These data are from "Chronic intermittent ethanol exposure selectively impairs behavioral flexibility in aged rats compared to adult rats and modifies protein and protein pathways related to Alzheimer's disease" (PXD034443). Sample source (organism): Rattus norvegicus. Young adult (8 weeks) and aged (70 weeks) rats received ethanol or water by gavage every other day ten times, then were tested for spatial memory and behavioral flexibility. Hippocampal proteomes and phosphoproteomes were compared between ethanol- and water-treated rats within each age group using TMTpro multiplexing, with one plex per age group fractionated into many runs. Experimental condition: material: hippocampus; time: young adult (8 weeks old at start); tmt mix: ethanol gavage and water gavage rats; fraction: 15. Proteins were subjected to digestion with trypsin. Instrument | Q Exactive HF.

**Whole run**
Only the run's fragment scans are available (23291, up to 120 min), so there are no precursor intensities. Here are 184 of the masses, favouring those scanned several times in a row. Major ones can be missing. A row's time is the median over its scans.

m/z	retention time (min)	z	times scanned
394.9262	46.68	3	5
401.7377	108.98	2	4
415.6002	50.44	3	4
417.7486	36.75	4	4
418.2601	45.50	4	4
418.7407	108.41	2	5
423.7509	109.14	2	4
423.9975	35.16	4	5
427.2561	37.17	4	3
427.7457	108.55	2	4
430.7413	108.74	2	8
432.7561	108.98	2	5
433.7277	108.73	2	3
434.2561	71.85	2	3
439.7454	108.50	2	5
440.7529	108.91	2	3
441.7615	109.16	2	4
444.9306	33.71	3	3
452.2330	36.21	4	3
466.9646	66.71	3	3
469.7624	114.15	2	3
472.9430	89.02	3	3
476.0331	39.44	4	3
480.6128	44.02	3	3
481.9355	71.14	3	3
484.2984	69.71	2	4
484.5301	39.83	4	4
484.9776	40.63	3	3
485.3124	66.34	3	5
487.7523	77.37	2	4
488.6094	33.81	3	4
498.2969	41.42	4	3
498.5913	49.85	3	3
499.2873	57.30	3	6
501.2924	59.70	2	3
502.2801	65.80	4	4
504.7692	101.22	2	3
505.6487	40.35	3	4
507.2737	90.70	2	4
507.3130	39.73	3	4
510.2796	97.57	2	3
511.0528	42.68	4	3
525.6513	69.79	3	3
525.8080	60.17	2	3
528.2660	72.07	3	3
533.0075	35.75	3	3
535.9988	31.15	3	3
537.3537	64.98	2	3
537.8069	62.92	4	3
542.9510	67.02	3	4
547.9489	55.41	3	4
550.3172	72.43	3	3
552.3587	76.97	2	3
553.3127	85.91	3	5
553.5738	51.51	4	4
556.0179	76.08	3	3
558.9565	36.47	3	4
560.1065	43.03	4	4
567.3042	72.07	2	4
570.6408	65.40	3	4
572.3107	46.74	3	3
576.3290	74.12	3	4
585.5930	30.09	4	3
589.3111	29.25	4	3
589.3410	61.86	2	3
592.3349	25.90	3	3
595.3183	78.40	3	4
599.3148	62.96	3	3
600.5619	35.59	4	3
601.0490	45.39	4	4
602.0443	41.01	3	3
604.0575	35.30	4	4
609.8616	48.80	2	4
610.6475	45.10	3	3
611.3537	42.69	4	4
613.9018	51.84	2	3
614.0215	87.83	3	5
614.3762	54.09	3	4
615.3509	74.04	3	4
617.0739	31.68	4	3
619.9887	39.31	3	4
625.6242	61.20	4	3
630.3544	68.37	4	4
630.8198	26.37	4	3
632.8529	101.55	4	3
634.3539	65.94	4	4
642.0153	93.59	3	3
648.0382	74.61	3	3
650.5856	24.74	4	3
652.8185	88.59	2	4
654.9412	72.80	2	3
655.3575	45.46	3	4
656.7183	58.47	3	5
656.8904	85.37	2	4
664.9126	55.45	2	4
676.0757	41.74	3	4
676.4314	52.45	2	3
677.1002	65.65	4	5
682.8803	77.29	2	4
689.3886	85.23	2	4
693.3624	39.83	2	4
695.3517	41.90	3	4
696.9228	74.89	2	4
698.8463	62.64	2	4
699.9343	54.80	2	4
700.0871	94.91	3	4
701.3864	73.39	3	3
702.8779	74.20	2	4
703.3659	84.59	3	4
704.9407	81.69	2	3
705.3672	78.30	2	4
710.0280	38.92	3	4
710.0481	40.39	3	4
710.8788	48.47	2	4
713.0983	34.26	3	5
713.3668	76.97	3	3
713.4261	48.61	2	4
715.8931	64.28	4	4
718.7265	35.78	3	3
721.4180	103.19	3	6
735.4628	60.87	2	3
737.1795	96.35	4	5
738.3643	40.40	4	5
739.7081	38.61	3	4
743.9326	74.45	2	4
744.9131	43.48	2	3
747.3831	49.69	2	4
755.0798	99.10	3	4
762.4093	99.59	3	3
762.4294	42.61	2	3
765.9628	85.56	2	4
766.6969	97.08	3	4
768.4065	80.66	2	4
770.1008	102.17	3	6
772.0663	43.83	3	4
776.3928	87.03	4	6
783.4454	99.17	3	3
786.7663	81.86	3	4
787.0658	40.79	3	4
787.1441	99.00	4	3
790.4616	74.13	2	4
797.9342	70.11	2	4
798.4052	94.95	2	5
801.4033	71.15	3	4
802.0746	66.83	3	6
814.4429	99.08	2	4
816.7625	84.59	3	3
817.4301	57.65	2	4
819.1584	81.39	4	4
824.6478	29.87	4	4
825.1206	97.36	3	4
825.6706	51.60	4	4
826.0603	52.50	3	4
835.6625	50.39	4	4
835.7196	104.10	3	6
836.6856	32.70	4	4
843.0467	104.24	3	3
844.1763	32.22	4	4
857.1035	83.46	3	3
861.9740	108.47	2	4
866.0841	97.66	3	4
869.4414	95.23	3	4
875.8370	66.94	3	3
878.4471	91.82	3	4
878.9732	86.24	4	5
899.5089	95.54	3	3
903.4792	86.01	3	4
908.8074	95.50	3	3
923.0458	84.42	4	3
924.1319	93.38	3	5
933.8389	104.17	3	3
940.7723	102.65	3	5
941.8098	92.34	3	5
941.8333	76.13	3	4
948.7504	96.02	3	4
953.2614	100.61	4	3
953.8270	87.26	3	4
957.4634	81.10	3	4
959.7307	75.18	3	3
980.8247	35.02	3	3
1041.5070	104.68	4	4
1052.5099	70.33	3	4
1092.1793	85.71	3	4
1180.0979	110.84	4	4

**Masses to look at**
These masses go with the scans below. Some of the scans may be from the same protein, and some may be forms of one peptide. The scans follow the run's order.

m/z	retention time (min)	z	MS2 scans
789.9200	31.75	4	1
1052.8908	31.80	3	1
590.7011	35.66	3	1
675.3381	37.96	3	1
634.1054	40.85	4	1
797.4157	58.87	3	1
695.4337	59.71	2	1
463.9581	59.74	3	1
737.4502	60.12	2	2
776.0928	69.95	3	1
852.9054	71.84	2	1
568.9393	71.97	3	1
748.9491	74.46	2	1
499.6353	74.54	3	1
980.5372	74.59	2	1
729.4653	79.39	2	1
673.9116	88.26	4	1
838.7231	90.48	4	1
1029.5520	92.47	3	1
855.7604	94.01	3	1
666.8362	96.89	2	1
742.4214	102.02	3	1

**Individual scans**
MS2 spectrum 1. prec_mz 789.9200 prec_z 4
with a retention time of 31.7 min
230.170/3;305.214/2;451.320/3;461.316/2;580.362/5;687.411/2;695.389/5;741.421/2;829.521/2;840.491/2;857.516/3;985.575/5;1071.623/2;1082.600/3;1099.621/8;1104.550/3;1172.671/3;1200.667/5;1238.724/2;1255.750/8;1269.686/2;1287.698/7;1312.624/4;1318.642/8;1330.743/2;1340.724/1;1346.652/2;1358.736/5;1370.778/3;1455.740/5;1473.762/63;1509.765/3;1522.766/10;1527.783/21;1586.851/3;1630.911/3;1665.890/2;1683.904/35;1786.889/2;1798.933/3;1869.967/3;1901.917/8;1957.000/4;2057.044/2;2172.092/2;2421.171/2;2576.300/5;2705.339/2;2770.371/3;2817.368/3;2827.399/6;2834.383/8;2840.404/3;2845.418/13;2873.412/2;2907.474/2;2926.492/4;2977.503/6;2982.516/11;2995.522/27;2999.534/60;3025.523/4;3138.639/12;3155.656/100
Interpretation: (+304.21)-RPEAVQNTSADPSEDQK(+304.21)DEK(+304.21) (very high, 99%)
Identified fragments: cleaved tag = 305.214 | y(1) = 451.320 | b(1) = 461.316 | y(2) = 580.362 | b(3) = 687.411 | y(3) = 695.389 | b(4)-NH3 = 741.421 | a(5) = 829.521 | b(5)-NH3 = 840.491 | b(5) = 857.516 | b(6) = 985.575 | a(7) = 1071.623 | b(7)-NH3 = 1082.600 | b(7) = 1099.621 | a(8) = 1172.671 | b(8) = 1200.667 | y(5)-NH3 = 1238.724 | y(5) = 1255.750 | b(9)-H2O = 1269.686 | b(9) = 1287.698 | a(10) = 1330.743 | b(10)-H2O = 1340.724 | b(10) = 1358.736 | y(6) = 1370.778 | b(11)-H2O = 1455.740 | b(11) = 1473.762 | y(8) = 1586.851 | y(9)-H2O = 1665.890 | y(9) = 1683.904 | b(14) = 1786.889 | y(10) = 1798.933 | y(11) = 1869.967 | b(15) = 1901.917 | y(12) = 1957.000 | y(14) = 2172.092

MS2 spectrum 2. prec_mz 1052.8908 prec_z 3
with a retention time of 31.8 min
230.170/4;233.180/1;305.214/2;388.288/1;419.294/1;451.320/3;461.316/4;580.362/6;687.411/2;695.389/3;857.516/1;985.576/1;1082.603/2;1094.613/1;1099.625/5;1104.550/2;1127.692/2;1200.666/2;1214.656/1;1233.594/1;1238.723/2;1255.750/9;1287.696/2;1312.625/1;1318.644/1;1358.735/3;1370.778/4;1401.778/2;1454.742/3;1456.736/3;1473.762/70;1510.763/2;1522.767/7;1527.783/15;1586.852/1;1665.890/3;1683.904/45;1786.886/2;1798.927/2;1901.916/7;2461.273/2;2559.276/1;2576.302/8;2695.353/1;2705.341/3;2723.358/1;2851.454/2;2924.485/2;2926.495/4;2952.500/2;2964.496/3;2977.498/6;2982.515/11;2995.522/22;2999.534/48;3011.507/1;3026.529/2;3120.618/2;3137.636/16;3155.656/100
Same neutral mass as scan 1, at another charge and at about the same time. Recurring here: scan 1's y(1), y(2), y(3), y(5), y(6), y(8), y(9) and y(10).
Interpretation: (+304.21)-RPEAVQNTSADPSEDQK(+304.21)DEK(+304.21) (very high, 99%)
Identified fragments: cleaved tag = 305.214 | y(1) = 451.320 | b(1) = 461.316 | y(2) = 580.362 | b(3) = 687.411 | y(3) = 695.389 | b(5) = 857.516 | b(6) = 985.576 | b(7) = 1099.625 | y(4) = 1127.692 | b(8) = 1200.666 | y(5)-NH3 = 1238.723 | y(5) = 1255.750 | b(9) = 1287.696 | b(10) = 1358.735 | y(6) = 1370.778 | b(11)-NH3 = 1456.736 | b(11) = 1473.762 | y(8) = 1586.852 | y(9)-H2O = 1665.890 | y(9) = 1683.904 | b(14) = 1786.886 | y(10) = 1798.927 | b(15) = 1901.916 | b(18)-H2O = 2559.276

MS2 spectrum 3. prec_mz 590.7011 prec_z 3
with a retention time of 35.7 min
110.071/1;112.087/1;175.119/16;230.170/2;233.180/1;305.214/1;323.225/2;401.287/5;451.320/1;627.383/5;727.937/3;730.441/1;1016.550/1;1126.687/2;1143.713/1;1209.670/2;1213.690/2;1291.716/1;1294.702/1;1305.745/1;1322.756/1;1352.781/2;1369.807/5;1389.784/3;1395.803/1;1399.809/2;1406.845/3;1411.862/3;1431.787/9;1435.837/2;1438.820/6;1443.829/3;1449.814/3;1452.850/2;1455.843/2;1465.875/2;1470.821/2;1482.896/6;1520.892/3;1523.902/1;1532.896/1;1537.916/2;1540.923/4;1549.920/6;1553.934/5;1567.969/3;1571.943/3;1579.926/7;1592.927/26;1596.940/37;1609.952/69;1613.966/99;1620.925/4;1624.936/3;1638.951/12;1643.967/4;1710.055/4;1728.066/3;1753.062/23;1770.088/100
Interpretation: (+304.21)-K(+304.21)SYRPELIR (high, 90%)
Identified fragments: Imm-R-NH3 = 112.087 | y(1) = 175.119 | cleaved tag = 305.214 | y(3) = 401.287 | y(5) = 627.383 | y(8)-NH3 = 1016.550 | b(4)-NH3 = 1126.687 | b(4) = 1143.713 | b(6)-NH3 = 1352.781 | b(6) = 1369.807 | b(7)-NH3 = 1465.875 | b(7) = 1482.896 | p = 1770.088

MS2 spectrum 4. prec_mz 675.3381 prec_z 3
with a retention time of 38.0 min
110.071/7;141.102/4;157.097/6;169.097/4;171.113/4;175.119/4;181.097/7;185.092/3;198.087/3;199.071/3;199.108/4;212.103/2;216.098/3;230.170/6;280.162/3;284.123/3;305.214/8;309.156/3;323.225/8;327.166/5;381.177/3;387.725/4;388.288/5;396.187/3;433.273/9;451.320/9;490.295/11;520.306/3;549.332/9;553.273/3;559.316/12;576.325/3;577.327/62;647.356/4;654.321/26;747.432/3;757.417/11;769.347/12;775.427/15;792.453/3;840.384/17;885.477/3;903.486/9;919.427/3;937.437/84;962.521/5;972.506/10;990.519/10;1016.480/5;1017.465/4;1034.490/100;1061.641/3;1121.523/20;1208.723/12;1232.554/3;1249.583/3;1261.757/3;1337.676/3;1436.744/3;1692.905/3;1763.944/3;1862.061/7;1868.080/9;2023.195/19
Interpretation: (+304.21)-QGSPTQSPPADTSFGSR (very high, 99%)
Identified fragments: internal PA-CO = 141.102 | internal SP-CO = 157.097 | internal PA = 169.097 | internal PT-CO = 171.113 | y(1) = 175.119 | internal PT-H2O = 181.097 | internal SP = 185.092 | internal QS-H2O = 198.087 | internal PT = 199.108 | internal QS = 216.098 | internal PAD = 284.123 | cleaved tag = 305.214 | internal PTQ-H2O = 309.156 | internal PTQ = 327.166 | internal PPAD = 381.177 | b(1) = 433.273 | b(2) = 490.295 | a(3) = 549.332 | y(5) = 553.273 | b(3)-H2O = 559.316 | b(3) = 577.327 | y(6) = 654.321 | a(5) = 747.432 | b(5)-H2O = 757.417 | y(7) = 769.347 | b(5) = 775.427 | y(8) = 840.384 | b(6)-H2O = 885.477 | b(6) = 903.486 | y(9)-H2O = 919.427 | y(9) = 937.437 | a(7) = 962.521 | b(7)-H2O = 972.506 | b(7) = 990.519 | y(10)-H2O = 1016.480 | y(10)-NH3 = 1017.465 | y(10) = 1034.490 | y(11) = 1121.523 | y(12)-NH3 = 1232.554 | y(12) = 1249.583

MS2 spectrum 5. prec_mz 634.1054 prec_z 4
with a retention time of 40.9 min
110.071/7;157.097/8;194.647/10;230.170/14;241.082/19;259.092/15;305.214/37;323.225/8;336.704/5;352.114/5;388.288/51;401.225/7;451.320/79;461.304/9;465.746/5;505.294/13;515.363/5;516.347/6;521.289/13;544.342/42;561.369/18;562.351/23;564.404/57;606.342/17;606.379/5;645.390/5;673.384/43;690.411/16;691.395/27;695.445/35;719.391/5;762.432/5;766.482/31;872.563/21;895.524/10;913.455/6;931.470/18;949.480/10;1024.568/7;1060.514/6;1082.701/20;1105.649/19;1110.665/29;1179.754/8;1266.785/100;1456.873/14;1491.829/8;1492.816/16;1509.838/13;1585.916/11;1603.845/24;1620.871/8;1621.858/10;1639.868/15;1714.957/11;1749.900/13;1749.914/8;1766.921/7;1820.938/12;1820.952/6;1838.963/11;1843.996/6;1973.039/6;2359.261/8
Interpretation: QK(+304.21)EEEEK(+304.21)EEAMLK(+304.21) (very high, 99%)
Identified fragments: internal EE-H2O = 241.082 | internal EE = 259.092 | cleaved tag = 305.214 | b(3)-H2O(2+) = 336.704 | b(4)-H2O(2+) = 401.225 | y(1) = 451.320 | b(5)-H2O(2+) = 465.746 | b(2)-NH3 = 544.342 | b(2) = 561.369 | internal K(+304.21)E = 562.351 | y(2) = 564.404 | b(3)-NH3 = 673.384 | b(3) = 690.411 | internal K(+304.21)EE = 691.395 | y(3) = 695.445 | internal K(+304.21)EEA = 762.432 | y(4) = 766.482 | y(5) = 895.524 | b(5)-NH3 = 931.470 | y(6) = 1024.568 | b(6)-NH3 = 1060.514 | y(7) = 1456.873 | b(7)-H2O = 1491.829 | b(7)-NH3 = 1492.816 | b(7) = 1509.838 | y(8) = 1585.916 | b(8)-H2O = 1620.871 | b(8)-NH3 = 1621.858 | y(9) = 1714.957 | b(9)-H2O = 1749.914 | b(10)-H2O = 1820.952 | b(10) = 1838.963 | y(10) = 1843.996 | y(11) = 1973.039

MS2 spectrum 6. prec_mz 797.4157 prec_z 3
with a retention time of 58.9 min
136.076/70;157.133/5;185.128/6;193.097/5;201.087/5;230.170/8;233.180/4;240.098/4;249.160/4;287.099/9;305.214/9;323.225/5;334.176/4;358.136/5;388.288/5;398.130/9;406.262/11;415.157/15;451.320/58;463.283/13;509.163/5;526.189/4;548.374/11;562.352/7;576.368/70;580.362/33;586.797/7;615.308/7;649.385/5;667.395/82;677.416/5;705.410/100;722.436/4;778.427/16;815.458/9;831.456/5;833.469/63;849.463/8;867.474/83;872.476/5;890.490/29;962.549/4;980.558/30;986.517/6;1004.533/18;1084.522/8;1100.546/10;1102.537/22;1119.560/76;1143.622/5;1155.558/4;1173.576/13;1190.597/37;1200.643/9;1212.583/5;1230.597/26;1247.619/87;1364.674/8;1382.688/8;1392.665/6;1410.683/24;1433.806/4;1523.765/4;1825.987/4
Interpretation: (+304.21)-TGLEQGNDAGYLAESEK(+304.21) (very high, 99%)
Identified fragments: Imm-Y = 136.076 | internal LA-CO = 157.133 | internal LA = 185.128 | internal AE = 201.087 | internal GND = 287.099 | cleaved tag = 305.214 | internal GYL = 334.176 | internal GNDA = 358.136 | b(1) = 406.262 | internal QGND = 415.157 | y(1) = 451.320 | b(2) = 463.283 | a(3) = 548.374 | y(2)-H2O = 562.352 | b(3) = 576.368 | y(2) = 580.362 | y(3)-H2O = 649.385 | y(3) = 667.395 | a(4) = 677.416 | b(4) = 705.410 | y(4)-H2O = 778.427 | b(5)-H2O = 815.458 | b(5) = 833.469 | y(5)-H2O = 849.463 | y(5) = 867.474 | b(6)-H2O = 872.476 | b(6) = 890.490 | y(6)-H2O = 962.549 | y(6) = 980.558 | b(7)-H2O = 986.517 | b(7) = 1004.533 | b(8)-NH3 = 1102.537 | b(8) = 1119.560 | y(7) = 1143.622 | b(9)-NH3 = 1173.576 | b(9) = 1190.597 | y(8) = 1200.643 | b(10)-NH3 = 1230.597 | b(10) = 1247.619 | a(11) = 1382.688 | b(11)-H2O = 1392.665 | b(11) = 1410.683 | b(12) = 1523.765

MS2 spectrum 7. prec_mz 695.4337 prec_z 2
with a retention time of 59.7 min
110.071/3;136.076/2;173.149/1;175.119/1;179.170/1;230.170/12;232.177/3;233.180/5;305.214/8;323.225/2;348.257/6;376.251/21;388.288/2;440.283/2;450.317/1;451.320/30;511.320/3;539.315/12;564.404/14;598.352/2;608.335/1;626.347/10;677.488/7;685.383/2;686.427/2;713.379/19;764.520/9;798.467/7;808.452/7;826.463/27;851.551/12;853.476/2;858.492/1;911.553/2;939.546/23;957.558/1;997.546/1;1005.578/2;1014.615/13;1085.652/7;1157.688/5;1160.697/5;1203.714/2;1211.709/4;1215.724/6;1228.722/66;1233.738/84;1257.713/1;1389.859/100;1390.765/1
Interpretation: (+304.21)-AYSSLIK(+304.21) (very high, 99%)
Identified fragments: Imm-Y = 136.076 | cleaved tag = 305.214 | a(1) = 348.257 | b(1) = 376.251 | y(1) = 451.320 | a(2) = 511.320 | b(2) = 539.315 | y(2) = 564.404 | a(3) = 598.352 | b(3)-H2O = 608.335 | b(3) = 626.347 | y(3) = 677.488 | a(4) = 685.383 | p-H2O(2+) = 686.427 | b(4) = 713.379 | y(4) = 764.520 | a(5) = 798.467 | b(5)-H2O = 808.452 | b(5) = 826.463 | y(5) = 851.551 | a(6) = 911.553 | b(6) = 939.546 | y(6) = 1014.615 | p = 1389.859

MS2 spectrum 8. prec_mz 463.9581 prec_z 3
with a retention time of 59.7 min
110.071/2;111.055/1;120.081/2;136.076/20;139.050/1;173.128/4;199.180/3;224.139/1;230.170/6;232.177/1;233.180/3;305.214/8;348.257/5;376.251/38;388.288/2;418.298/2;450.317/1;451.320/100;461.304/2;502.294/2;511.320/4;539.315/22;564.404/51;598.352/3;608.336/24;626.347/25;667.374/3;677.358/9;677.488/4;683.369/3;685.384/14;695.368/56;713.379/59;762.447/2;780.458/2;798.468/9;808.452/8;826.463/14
The same neutral mass as scan 7, in a different charge state and at about the same time. Shared peaks include that scan's b(1), b(2), b(3), b(4), b(5), y(1), y(2) and y(3).
Interpretation: (+304.21)-AYSSLIK(+304.21) (very high, 99%)
Identified fragments: Imm-Y = 136.076 | cleaved tag = 305.214 | a(1) = 348.257 | b(1) = 376.251 | y(1) = 451.320 | a(2) = 511.320 | b(2) = 539.315 | y(2) = 564.404 | a(3) = 598.352 | b(3)-H2O = 608.336 | b(3) = 626.347 | y(3) = 677.488 | a(4) = 685.384 | b(4)-H2O = 695.368 | b(4) = 713.379 | a(5) = 798.468 | b(5)-H2O = 808.452 | b(5) = 826.463

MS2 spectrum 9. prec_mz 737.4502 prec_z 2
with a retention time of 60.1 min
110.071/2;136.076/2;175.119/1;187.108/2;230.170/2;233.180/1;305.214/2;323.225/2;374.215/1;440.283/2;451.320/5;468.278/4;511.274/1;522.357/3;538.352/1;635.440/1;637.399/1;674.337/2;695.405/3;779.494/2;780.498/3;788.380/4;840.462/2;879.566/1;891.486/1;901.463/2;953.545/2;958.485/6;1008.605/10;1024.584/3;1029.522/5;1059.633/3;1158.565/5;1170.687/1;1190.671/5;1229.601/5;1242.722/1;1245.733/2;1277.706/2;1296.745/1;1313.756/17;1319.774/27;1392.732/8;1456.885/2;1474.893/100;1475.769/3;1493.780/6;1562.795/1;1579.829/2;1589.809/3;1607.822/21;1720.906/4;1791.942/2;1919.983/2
Interpretation: (+304.21)-GSFVGSIAK(+304.21) (high, 90%)
Identified fragments: cleaved tag = 305.214 | y(1) = 451.320 | y(2) = 522.357 | y(3) = 635.440 | b(4) = 695.405 | y(5) = 779.494 | y(7)-NH3 = 1008.605

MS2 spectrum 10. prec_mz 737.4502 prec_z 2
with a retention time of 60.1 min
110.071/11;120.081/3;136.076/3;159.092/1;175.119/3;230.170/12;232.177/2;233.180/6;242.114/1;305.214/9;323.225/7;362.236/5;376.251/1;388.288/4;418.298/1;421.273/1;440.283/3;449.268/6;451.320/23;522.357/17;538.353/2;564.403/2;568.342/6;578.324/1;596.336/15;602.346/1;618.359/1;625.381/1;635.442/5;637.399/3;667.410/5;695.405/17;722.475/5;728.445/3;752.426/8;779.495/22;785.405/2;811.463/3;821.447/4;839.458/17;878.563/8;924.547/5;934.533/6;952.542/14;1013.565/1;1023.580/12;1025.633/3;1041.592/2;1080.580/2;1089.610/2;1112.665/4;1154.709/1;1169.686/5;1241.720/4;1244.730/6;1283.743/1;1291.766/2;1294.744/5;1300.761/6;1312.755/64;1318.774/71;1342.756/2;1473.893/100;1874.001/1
Same precursor as scan 9 and at about the same time. Shared peaks include scan 9's b(4), y(1), y(2), y(3) and y(5).
Interpretation: (+304.21)-GSFVGSIAK(+304.21) (very high, 99%)
Identified fragments: Imm-F = 120.081 | cleaved tag = 305.214 | b(1) = 362.236 | a(2) = 421.273 | b(2) = 449.268 | y(1) = 451.320 | y(2) = 522.357 | a(3) = 568.342 | b(3)-H2O = 578.324 | b(3) = 596.336 | y(3) = 635.442 | a(4) = 667.410 | b(4) = 695.405 | y(4) = 722.475 | p-H2O(2+) = 728.445 | b(5) = 752.426 | y(5) = 779.495 | a(6) = 811.463 | b(6)-H2O = 821.447 | b(6) = 839.458 | y(6) = 878.563 | a(7) = 924.547 | b(7)-H2O = 934.533 | b(7) = 952.542 | b(8) = 1023.580 | y(7) = 1025.633 | y(8) = 1112.665 | p = 1473.893

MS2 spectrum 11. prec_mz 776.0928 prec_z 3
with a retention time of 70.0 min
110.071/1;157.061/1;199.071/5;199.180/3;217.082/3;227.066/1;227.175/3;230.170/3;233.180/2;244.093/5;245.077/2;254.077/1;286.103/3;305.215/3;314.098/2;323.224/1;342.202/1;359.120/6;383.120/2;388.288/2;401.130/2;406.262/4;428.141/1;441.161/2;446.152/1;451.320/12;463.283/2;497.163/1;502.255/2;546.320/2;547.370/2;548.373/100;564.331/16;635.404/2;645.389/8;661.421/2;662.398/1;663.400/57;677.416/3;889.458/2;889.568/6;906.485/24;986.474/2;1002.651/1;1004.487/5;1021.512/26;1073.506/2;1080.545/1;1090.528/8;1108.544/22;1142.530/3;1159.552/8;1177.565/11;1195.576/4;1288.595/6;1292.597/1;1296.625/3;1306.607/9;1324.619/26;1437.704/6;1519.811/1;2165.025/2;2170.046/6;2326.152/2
Interpretation: (+304.21)-TGTVNEDSSEIILDPK(+304.21) (very high, 99%)
Identified fragments: internal SE-H2O = 199.071 | internal II-CO = 199.180 | internal SE = 217.082 | internal ED-H2O = 227.066 | internal II = 227.175 | internal NE = 244.093 | internal ED = 245.077 | cleaved tag = 305.215 | internal ILD = 342.202 | internal NED = 359.120 | b(1) = 406.262 | internal NEDS = 446.152 | y(1) = 451.320 | b(2) = 463.283 | b(3)-H2O = 546.320 | y(2) = 548.373 | b(3) = 564.331 | a(4) = 635.404 | b(4)-H2O = 645.389 | b(4) = 663.400 | b(6)-NH3 = 889.458 | y(5) = 889.568 | b(6) = 906.485 | y(6) = 1002.651 | b(7)-NH3 = 1004.487 | b(7) = 1021.512 | a(8) = 1080.545 | b(8)-H2O = 1090.528 | b(8) = 1108.544 | b(9)-H2O = 1177.565 | b(9) = 1195.576 | a(10) = 1296.625 | b(10)-H2O = 1306.607 | b(10) = 1324.619 | b(11) = 1437.704

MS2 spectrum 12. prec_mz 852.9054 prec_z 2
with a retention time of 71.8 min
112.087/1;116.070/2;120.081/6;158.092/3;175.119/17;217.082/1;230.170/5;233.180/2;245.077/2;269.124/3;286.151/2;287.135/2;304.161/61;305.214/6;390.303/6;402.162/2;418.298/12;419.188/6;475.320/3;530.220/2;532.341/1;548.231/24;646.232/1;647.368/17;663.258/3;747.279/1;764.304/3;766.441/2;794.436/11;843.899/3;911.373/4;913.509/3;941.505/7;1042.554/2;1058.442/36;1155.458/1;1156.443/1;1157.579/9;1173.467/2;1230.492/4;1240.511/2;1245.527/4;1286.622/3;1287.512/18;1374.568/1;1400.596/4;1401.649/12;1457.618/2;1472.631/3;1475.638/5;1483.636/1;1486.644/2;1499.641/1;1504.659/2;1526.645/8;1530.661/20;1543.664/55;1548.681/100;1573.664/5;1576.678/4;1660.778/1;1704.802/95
Interpretation: (+304.21)-LGGDFFTDEDER (very high, 99%)
Identified fragments: Imm-R-NH3 = 112.087 | Imm-F = 120.081 | y(1)-NH3 = 158.092 | y(1) = 175.119 | internal TD = 217.082 | internal DE = 245.077 | y(2)-H2O = 286.151 | y(2)-NH3 = 287.135 | y(2) = 304.161 | cleaved tag = 305.214 | a(1) = 390.303 | y(3)-NH3 = 402.162 | b(1) = 418.298 | y(3) = 419.188 | b(2) = 475.320 | y(4)-H2O = 530.220 | b(3) = 532.341 | y(4) = 548.231 | y(5)-NH3 = 646.232 | b(4) = 647.368 | y(5) = 663.258 | y(6)-NH3 = 747.279 | y(6) = 764.304 | a(5) = 766.441 | b(5) = 794.436 | p-H2O(2+) = 843.899 | y(7) = 911.373 | a(6) = 913.509 | b(6) = 941.505 | b(7) = 1042.554 | y(8) = 1058.442 | y(9)-H2O = 1155.458 | y(9)-NH3 = 1156.443 | b(8) = 1157.579 | y(9) = 1173.467 | y(10) = 1230.492 | b(9) = 1286.622 | y(11) = 1287.512 | b(10) = 1401.649 | p = 1704.802

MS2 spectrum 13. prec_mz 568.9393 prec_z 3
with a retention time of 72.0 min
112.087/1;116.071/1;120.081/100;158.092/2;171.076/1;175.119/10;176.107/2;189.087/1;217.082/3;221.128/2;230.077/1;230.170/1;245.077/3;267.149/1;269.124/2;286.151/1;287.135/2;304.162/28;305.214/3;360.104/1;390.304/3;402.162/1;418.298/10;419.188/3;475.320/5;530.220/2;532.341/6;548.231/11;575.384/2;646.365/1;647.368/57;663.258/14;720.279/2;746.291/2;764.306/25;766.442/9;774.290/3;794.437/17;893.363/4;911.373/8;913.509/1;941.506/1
Same neutral mass as scan 12, in a different charge state and at about the same time. Shared peaks include that scan's b(6), y(1), y(2), y(3), y(4), y(5), y(6) and y(7).
Interpretation: (+304.21)-LGGDFFTDEDER (very high, 99%)
Identified fragments: Imm-R-NH3 = 112.087 | Imm-F = 120.081 | y(1)-NH3 = 158.092 | y(1) = 175.119 | internal TD-CO = 189.087 | internal TD = 217.082 | internal GGD = 230.077 | internal DE = 245.077 | y(2)-H2O = 286.151 | y(2)-NH3 = 287.135 | y(2) = 304.162 | cleaved tag = 305.214 | internal DED = 360.104 | a(1) = 390.304 | y(3)-NH3 = 402.162 | b(1) = 418.298 | y(3) = 419.188 | b(2) = 475.320 | y(4)-H2O = 530.220 | b(3) = 532.341 | y(4) = 548.231 | b(4) = 647.368 | y(5) = 663.258 | y(6)-H2O = 746.291 | y(6) = 764.306 | a(5) = 766.442 | b(5) = 794.437 | y(7)-H2O = 893.363 | y(7) = 911.373 | a(6) = 913.509 | b(6) = 941.506

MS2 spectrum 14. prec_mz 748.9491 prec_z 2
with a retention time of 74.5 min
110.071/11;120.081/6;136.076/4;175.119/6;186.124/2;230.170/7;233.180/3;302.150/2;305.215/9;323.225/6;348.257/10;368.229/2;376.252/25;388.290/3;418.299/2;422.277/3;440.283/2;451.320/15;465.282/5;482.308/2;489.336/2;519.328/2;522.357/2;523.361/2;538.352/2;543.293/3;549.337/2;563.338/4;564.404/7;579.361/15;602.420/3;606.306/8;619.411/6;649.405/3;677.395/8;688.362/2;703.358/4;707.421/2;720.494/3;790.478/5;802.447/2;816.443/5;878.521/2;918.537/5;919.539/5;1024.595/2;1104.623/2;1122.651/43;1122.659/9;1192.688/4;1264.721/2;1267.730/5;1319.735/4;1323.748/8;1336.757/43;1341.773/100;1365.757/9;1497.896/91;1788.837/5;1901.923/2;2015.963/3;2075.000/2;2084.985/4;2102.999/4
Interpretation: (+304.21)-APGFLQPPPLR (very high, 99%)
Identified fragments: Imm-F = 120.081 | y(1) = 175.119 | cleaved tag = 305.215 | a(1) = 348.257 | y(3)-NH3 = 368.229 | b(1) = 376.252 | y(4)-NH3 = 465.282 | y(4) = 482.308 | y(5) = 579.361 | b(4) = 677.395 | y(6) = 707.421 | b(5) = 790.478 | b(6) = 918.537 | b(6) iso1 = 919.539 | y(9) = 1024.595 | y(10)-NH3 = 1104.623

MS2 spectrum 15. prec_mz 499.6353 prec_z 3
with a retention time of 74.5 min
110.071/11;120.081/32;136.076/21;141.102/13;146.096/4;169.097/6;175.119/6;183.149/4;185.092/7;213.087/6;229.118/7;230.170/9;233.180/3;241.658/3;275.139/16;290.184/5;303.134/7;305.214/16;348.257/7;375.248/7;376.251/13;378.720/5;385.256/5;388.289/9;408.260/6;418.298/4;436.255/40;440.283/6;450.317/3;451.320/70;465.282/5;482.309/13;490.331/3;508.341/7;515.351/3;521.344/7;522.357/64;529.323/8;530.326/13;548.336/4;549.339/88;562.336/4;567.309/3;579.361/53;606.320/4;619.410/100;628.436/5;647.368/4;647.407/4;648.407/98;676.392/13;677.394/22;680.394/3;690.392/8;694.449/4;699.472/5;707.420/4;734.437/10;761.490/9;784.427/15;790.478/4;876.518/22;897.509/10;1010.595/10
The same neutral mass as scan 14, in a different charge state and at about the same time. Recurring here: that scan's b(1), b(4), b(5), y(1), y(4), y(5) and y(6).
Interpretation: (+304.21)-APGFLQPPPLR (very high, 99%)
Identified fragments: Imm-F = 120.081 | y(1) = 175.119 | y(4)(2+) = 241.658 | y(5)(2+) = 290.184 | cleaved tag = 305.214 | a(1) = 348.257 | b(1) = 376.251 | y(3) = 385.256 | internal LQPP = 436.255 | y(4)-NH3 = 465.282 | y(4) = 482.309 | b(3) = 530.326 | y(5)-NH3 = 562.336 | y(5) = 579.361 | b(4) = 677.394 | y(6)-NH3 = 690.392 | y(6) = 707.420 | b(5) = 790.478

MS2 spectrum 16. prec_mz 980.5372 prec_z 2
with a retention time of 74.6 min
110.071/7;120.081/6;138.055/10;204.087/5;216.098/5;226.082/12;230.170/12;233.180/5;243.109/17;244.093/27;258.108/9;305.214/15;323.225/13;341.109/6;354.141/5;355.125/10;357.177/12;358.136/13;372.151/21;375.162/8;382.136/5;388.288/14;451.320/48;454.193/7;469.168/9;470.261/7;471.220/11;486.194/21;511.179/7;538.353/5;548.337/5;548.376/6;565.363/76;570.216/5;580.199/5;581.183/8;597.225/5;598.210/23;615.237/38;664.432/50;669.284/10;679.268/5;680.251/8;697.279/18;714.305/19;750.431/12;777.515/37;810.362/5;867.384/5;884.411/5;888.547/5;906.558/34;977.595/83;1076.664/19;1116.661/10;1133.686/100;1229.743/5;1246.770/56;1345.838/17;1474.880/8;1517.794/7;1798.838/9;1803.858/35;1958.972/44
Interpretation: NENQEVIGVAELVNK(+304.21) (very high, 99%)
Identified fragments: a(2) = 216.098 | b(2)-H2O = 226.082 | internal NQ = 243.109 | b(2) = 244.093 | internal QE = 258.108 | cleaved tag = 305.214 | b(3)-NH3 = 341.109 | internal ENQ-H2O = 354.141 | internal QEV = 357.177 | b(3) = 358.136 | internal ENQ = 372.151 | y(1) = 451.320 | b(4)-NH3 = 469.168 | internal QEVI = 470.261 | internal NQEV = 471.220 | b(4) = 486.194 | y(2)-NH3 = 548.337 | y(2) = 565.363 | b(5)-H2O = 597.225 | b(5)-NH3 = 598.210 | b(5) = 615.237 | y(3) = 664.432 | b(6)-NH3 = 697.279 | b(6) = 714.305 | y(4) = 777.515 | b(7)-NH3 = 810.362 | b(8)-NH3 = 867.384 | b(8) = 884.411 | y(5)-H2O = 888.547 | y(5) = 906.558 | y(6) = 977.595 | y(7) = 1076.664 | y(8)-NH3 = 1116.661 | y(8) = 1133.686 | y(9)-NH3 = 1229.743 | y(9) = 1246.770 | y(10) = 1345.838 | y(11) = 1474.880

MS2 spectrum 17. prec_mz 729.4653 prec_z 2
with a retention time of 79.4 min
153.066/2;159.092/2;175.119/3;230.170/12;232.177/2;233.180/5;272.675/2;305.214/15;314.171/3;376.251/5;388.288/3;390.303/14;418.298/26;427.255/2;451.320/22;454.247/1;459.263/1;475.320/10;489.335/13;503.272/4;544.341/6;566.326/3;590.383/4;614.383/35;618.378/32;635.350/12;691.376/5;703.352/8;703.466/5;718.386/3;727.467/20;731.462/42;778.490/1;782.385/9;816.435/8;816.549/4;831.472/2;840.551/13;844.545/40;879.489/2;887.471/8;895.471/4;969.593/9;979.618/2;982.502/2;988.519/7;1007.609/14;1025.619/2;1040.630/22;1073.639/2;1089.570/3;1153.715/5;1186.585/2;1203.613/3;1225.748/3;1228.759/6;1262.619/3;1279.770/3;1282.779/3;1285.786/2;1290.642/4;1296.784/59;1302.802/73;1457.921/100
Interpretation: (+304.21)-IAELIYK(+304.21) (very high, 99%)
Identified fragments: cleaved tag = 305.214 | internal AEL = 314.171 | a(1) = 390.303 | b(1) = 418.298 | internal AELI = 427.255 | y(1) = 451.320 | b(2) = 489.335 | a(3) = 590.383 | y(2) = 614.383 | b(3) = 618.378 | a(4) = 703.466 | y(3) = 727.467 | b(4) = 731.462 | a(5) = 816.549 | y(4) = 840.551 | b(5) = 844.545 | y(5) = 969.593 | a(6) = 979.618 | b(6) = 1007.609 | y(6) = 1040.630 | p = 1457.921
Apparently also in the isolation window: (+304.21)-AVC(+57.02)M(+15.99)LSNTTAIAEAWAR, charge 3, m/z 729.04; its peaks: y(1) = 175.119 | b(2) = 475.320 | y(4) = 503.272 | b(3) = 635.350 | y(6) = 703.352 | b(4) = 782.385 | y(7) = 816.435 | y(8) = 887.471 | b(5) = 895.471 | b(6) = 982.502 | y(9) = 988.519 | y(10) = 1089.570 | y(11) = 1203.613 | y(12) = 1290.642

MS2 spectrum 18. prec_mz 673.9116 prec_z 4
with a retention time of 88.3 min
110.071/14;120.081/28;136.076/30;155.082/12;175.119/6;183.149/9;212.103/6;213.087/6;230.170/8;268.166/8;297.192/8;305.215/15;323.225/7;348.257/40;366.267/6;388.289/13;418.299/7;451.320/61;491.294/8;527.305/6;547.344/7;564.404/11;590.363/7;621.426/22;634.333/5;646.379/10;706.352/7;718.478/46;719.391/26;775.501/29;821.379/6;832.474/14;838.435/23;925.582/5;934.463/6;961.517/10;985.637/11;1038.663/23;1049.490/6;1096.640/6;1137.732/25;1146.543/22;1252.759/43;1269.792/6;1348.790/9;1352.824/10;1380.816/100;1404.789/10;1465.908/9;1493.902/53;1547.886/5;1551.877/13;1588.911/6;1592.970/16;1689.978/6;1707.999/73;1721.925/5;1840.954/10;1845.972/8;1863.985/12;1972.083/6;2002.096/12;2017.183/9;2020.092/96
Interpretation: (+304.21)-K(+304.21)MGLVDQLVDPLGPGIK(+304.21) (very high, 99%)
Identified fragments: internal GP = 155.082 | internal GPG = 212.103 | internal DP = 213.087 | internal PLG = 268.166 | cleaved tag = 305.215 | y(1) = 451.320 | y(2) = 564.404 | y(3) = 621.426 | y(4) = 718.478 | y(5) = 775.501 | b(3) = 925.582 | y(7) = 985.637 | b(4) = 1038.663 | b(5) = 1137.732 | b(6) = 1252.759 | a(7) = 1352.824 | b(7) = 1380.816 | a(8) = 1465.908 | b(8) = 1493.902 | b(9) = 1592.970 | b(10)-H2O = 1689.978 | b(10) = 1707.999

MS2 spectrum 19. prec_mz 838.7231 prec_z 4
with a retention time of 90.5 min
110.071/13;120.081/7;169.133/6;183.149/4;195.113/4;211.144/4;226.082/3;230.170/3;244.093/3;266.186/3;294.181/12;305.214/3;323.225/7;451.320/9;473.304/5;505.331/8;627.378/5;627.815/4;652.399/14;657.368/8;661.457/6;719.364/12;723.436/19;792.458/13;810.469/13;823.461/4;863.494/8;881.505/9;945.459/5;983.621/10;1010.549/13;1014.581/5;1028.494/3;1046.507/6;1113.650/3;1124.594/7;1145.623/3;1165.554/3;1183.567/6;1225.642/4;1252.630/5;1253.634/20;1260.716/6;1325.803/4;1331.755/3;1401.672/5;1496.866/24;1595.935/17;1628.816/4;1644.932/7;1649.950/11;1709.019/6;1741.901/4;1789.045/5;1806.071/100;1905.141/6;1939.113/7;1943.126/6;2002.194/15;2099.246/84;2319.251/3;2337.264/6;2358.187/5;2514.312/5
Interpretation: (+304.21)-SLFASAENEPPVPLVGNWRPPQPIK(+304.21) (very high, 99%)
Identified fragments: Imm-F = 120.081 | internal PL-CO = 183.149 | internal PP = 195.113 | internal PL = 211.144 | internal EN-H2O = 226.082 | internal EN = 244.093 | internal PPV = 294.181 | cleaved tag = 305.214 | y(1) = 451.320 | b(2) = 505.331 | b(3) = 652.399 | y(3) = 661.457 | b(4) = 723.436 | b(5)-H2O = 792.458 | b(5) = 810.469 | b(6)-H2O = 863.494 | b(6) = 881.505 | y(6) = 983.621 | b(7) = 1010.549 | b(8) = 1124.594 | a(9) = 1225.642 | b(9) = 1253.634 | y(8) = 1325.803 | y(10) = 1496.866 | y(11) = 1595.935 | y(12) = 1709.019 | y(13)-NH3 = 1789.045 | y(13) = 1806.071 | y(14) = 1905.141 | y(15) = 2002.194 | y(16) = 2099.246

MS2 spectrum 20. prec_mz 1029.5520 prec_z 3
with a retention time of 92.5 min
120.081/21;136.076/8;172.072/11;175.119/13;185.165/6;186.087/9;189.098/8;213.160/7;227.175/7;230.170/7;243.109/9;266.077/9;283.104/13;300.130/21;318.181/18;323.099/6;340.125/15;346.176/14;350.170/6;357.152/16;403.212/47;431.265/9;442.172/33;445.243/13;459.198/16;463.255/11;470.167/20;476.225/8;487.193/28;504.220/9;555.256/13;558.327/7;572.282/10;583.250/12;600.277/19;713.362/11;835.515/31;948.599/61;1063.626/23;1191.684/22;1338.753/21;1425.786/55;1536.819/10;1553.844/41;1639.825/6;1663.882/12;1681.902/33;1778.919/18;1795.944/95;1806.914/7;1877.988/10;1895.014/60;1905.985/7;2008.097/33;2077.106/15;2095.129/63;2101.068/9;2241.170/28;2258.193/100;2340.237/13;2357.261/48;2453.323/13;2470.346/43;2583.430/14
Interpretation: NGQGFILVYSLVNQQSFQDIK(+304.21)PMR (very high, 99%)
Identified fragments: Imm-F = 120.081 | Imm-Y = 136.076 | b(2) = 172.072 | y(1) = 175.119 | internal LV-CO = 185.165 | internal GQ = 186.087 | internal LV = 213.160 | internal IL = 227.175 | internal NQ = 243.109 | b(3)-NH3 = 283.104 | b(3) = 300.130 | internal GFI = 318.181 | b(4)-NH3 = 340.125 | internal VYS = 350.170 | b(4) = 357.152 | y(3) = 403.212 | internal GFIL = 431.265 | internal LVYS = 463.255 | a(5) = 476.225 | b(5)-NH3 = 487.193 | b(5) = 504.220 | b(6)-NH3 = 600.277 | b(7)-NH3 = 713.362 | y(4) = 835.515 | y(5) = 948.599 | y(6) = 1063.626 | y(7) = 1191.684 | y(8) = 1338.753 | y(9) = 1425.786 | y(10)-NH3 = 1536.819 | y(10) = 1553.844 | y(11)-H2O = 1663.882 | y(11) = 1681.902 | y(12)-NH3 = 1778.919 | y(12) = 1795.944 | y(13) = 1895.014 | y(14) = 2008.097 | y(15)-H2O = 2077.106 | y(15) = 2095.129 | y(16)-NH3 = 2241.170 | y(16) = 2258.193 | y(17)-NH3 = 2340.237 | y(17) = 2357.261 | y(18)-NH3 = 2453.323 | y(18) = 2470.346 | y(19) = 2583.430

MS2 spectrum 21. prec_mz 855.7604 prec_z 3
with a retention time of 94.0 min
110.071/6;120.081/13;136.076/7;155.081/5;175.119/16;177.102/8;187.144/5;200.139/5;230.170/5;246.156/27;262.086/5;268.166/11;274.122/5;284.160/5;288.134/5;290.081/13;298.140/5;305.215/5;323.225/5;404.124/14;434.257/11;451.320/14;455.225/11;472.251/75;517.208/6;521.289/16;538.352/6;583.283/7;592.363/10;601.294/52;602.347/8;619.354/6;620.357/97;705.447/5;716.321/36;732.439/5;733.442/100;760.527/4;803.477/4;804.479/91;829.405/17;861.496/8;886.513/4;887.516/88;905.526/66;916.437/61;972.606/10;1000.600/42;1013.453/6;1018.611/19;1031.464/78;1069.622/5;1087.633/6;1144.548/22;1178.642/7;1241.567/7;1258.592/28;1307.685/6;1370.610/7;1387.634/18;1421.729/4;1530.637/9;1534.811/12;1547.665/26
Interpretation: (+304.21)-ESVIATLC(+57.02)ENLDSLDEPEAR (very high, 99%)
Identified fragments: y(1) = 175.119 | y(2) = 246.156 | internal C(+57.02)E-CO = 262.086 | internal LC(+57.02) = 274.122 | internal C(+57.02)E = 290.081 | internal PEA = 298.140 | cleaved tag = 305.215 | internal C(+57.02)EN = 404.124 | b(1) = 434.257 | y(4)-NH3 = 455.225 | y(4) = 472.251 | internal LC(+57.02)EN = 517.208 | b(2) = 521.289 | y(5)-H2O = 583.283 | a(3) = 592.363 | y(5) = 601.294 | b(3)-H2O = 602.347 | b(3) = 620.357 | a(4) = 705.447 | y(6) = 716.321 | b(4) = 733.442 | b(5) = 804.479 | y(7) = 829.405 | b(6)-H2O = 887.516 | b(6) = 905.526 | y(8) = 916.437 | b(7)-H2O = 1000.600 | y(9)-H2O = 1013.453 | b(7) = 1018.611 | y(9) = 1031.464 | y(10) = 1144.548 | b(8) = 1178.642 | y(11)-NH3 = 1241.567 | y(11) = 1258.592 | b(9) = 1307.685 | y(12)-NH3 = 1370.610 | y(12) = 1387.634 | b(10) = 1421.729 | y(13)-NH3 = 1530.637 | b(11) = 1534.811 | y(13) = 1547.665

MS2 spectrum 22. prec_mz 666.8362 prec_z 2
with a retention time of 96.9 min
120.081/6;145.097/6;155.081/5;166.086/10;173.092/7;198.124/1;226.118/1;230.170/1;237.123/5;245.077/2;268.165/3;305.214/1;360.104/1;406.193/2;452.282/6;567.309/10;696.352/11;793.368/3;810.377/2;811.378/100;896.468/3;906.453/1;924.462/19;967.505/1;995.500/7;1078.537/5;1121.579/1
Interpretation: (+304.21)-FDEDLATAF (very high, 99%)
Identified fragments: Imm-F = 120.081 | internal AT-CO = 145.097 | internal AT-H2O = 155.081 | y(1) = 166.086 | internal AT = 173.092 | y(2) = 237.123 | internal DE = 245.077 | cleaved tag = 305.214 | internal DED = 360.104 | b(1) = 452.282 | b(2) = 567.309 | b(3) = 696.352 | b(4)-H2O = 793.368 | b(4) = 811.378 | a(5) = 896.468 | b(5)-H2O = 906.453 | b(5) = 924.462 | a(6) = 967.505 | b(6) = 995.500 | b(7)-H2O = 1078.537

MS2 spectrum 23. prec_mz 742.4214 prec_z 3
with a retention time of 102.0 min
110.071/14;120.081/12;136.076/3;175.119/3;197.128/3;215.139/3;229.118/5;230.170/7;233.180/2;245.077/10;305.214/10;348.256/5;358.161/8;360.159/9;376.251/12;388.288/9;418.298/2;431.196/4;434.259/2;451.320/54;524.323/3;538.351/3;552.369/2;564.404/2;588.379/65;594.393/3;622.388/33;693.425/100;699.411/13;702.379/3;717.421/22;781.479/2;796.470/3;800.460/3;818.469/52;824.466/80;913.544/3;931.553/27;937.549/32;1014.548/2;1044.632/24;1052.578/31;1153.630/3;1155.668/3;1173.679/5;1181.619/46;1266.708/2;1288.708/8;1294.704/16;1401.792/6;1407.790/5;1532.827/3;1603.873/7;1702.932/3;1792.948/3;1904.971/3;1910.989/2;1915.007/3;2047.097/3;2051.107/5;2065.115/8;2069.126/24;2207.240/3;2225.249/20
Interpretation: (+304.21)-AFVAMLDELLTEHK(+304.21) (very high, 99%)
Identified fragments: Imm-H = 110.071 | Imm-F = 120.081 | internal LT-H2O = 197.128 | internal LT = 215.139 | internal LD = 229.118 | internal DE = 245.077 | cleaved tag = 305.214 | a(1) = 348.256 | internal LDE = 358.161 | internal MLD = 360.159 | b(1) = 376.251 | internal AMLD = 431.196 | y(1) = 451.320 | y(2) = 588.379 | a(3) = 594.393 | b(3) = 622.388 | b(4) = 693.425 | y(3)-H2O = 699.411 | y(3) = 717.421 | a(5) = 796.470 | y(4)-H2O = 800.460 | y(4) = 818.469 | b(5) = 824.466 | y(5)-H2O = 913.544 | y(5) = 931.553 | b(6) = 937.549 | y(6) = 1044.632 | b(7) = 1052.578 | a(8) = 1153.630 | y(7)-H2O = 1155.668 | y(7) = 1173.679 | b(8) = 1181.619 | a(9) = 1266.708 | y(8) = 1288.708 | b(9) = 1294.704 | y(9) = 1401.792 | b(10) = 1407.790 | y(10) = 1532.827 | y(11) = 1603.873 | y(12) = 1702.932 | p = 2225.249

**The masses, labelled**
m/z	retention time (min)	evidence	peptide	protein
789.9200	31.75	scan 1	(+304.21)-RPEAVQNTSADPSEDQK(+304.21)DEK(+304.21)	Pde2a
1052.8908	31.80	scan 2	(+304.21)-RPEAVQNTSADPSEDQK(+304.21)DEK(+304.21)	Pde2a
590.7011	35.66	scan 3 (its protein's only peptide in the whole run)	(+304.21)-K(+304.21)SYRPELIR	Dtd1 (rests on one peptide)
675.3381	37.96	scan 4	(+304.21)-QGSPTQSPPADTSFGSR	Rims1
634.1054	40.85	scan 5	QK(+304.21)EEEEK(+304.21)EEAMLK(+304.21)	Rims1
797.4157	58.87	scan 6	(+304.21)-TGLEQGNDAGYLAESEK(+304.21)	Hadha
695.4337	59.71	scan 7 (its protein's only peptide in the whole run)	(+304.21)-AYSSLIK(+304.21)	Crat (rests on one peptide)
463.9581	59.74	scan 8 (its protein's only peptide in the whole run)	(+304.21)-AYSSLIK(+304.21)	Crat (rests on one peptide)
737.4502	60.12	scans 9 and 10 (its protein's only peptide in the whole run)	(+304.21)-GSFVGSIAK(+304.21)	Pcdhga1 (rests on one peptide)
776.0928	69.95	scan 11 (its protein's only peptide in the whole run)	(+304.21)-TGTVNEDSSEIILDPK(+304.21)	Hcn1 (rests on one peptide)
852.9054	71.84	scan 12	(+304.21)-LGGDFFTDEDER	Pde2a
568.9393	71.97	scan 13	(+304.21)-LGGDFFTDEDER	Pde2a
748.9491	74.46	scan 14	(+304.21)-APGFLQPPPLR	Paip1
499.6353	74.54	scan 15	(+304.21)-APGFLQPPPLR	Paip1
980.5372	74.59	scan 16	NENQEVIGVAELVNK(+304.21)	Pde2a
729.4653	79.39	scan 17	(+304.21)-IAELIYK(+304.21)	Pde2a
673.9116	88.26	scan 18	(+304.21)-K(+304.21)MGLVDQLVDPLGPGIK(+304.21)	Hadha
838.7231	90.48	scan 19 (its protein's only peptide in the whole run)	(+304.21)-SLFASAENEPPVPLVGNWRPPQPIK(+304.21)	Ca3 (rests on one peptide)
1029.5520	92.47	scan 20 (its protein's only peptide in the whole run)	NGQGFILVYSLVNQQSFQDIK(+304.21)PMR	Rap2b (rests on one peptide)
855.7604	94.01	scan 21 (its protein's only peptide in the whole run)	(+304.21)-ESVIATLC(+57.02)ENLDSLDEPEAR	Ap1b1 (rests on one peptide)
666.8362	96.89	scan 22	(+304.21)-FDEDLATAF	Pde2a
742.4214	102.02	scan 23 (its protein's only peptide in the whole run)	(+304.21)-AFVAMLDELLTEHK(+304.21)	Cyp2d4 (rests on one peptide)

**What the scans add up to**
- Scans 1, 2, 12, 13, 16, 17 and 22: 5 peptides of cGMP-dependent 3',5'-cyclic phosphodiesterase (Pde2a, Q01062). These scans cover residues 189-208, 341-352, 497-511, 520-528 and 810-816 of its 928 residues.
- Scans 4 and 5: 2 peptides of Regulating synaptic membrane exocytosis protein 1 (Rims1, Q9JIR4). These scans cover residues 43-55 and 1173-1189 of its 1615 residues.
- Scans 6 and 18: 2 peptides of Trifunctional enzyme subunit alpha, mitochondrial (Hadha, Q64428). These scans cover residues 214-230 and 310-326 of its 763 residues.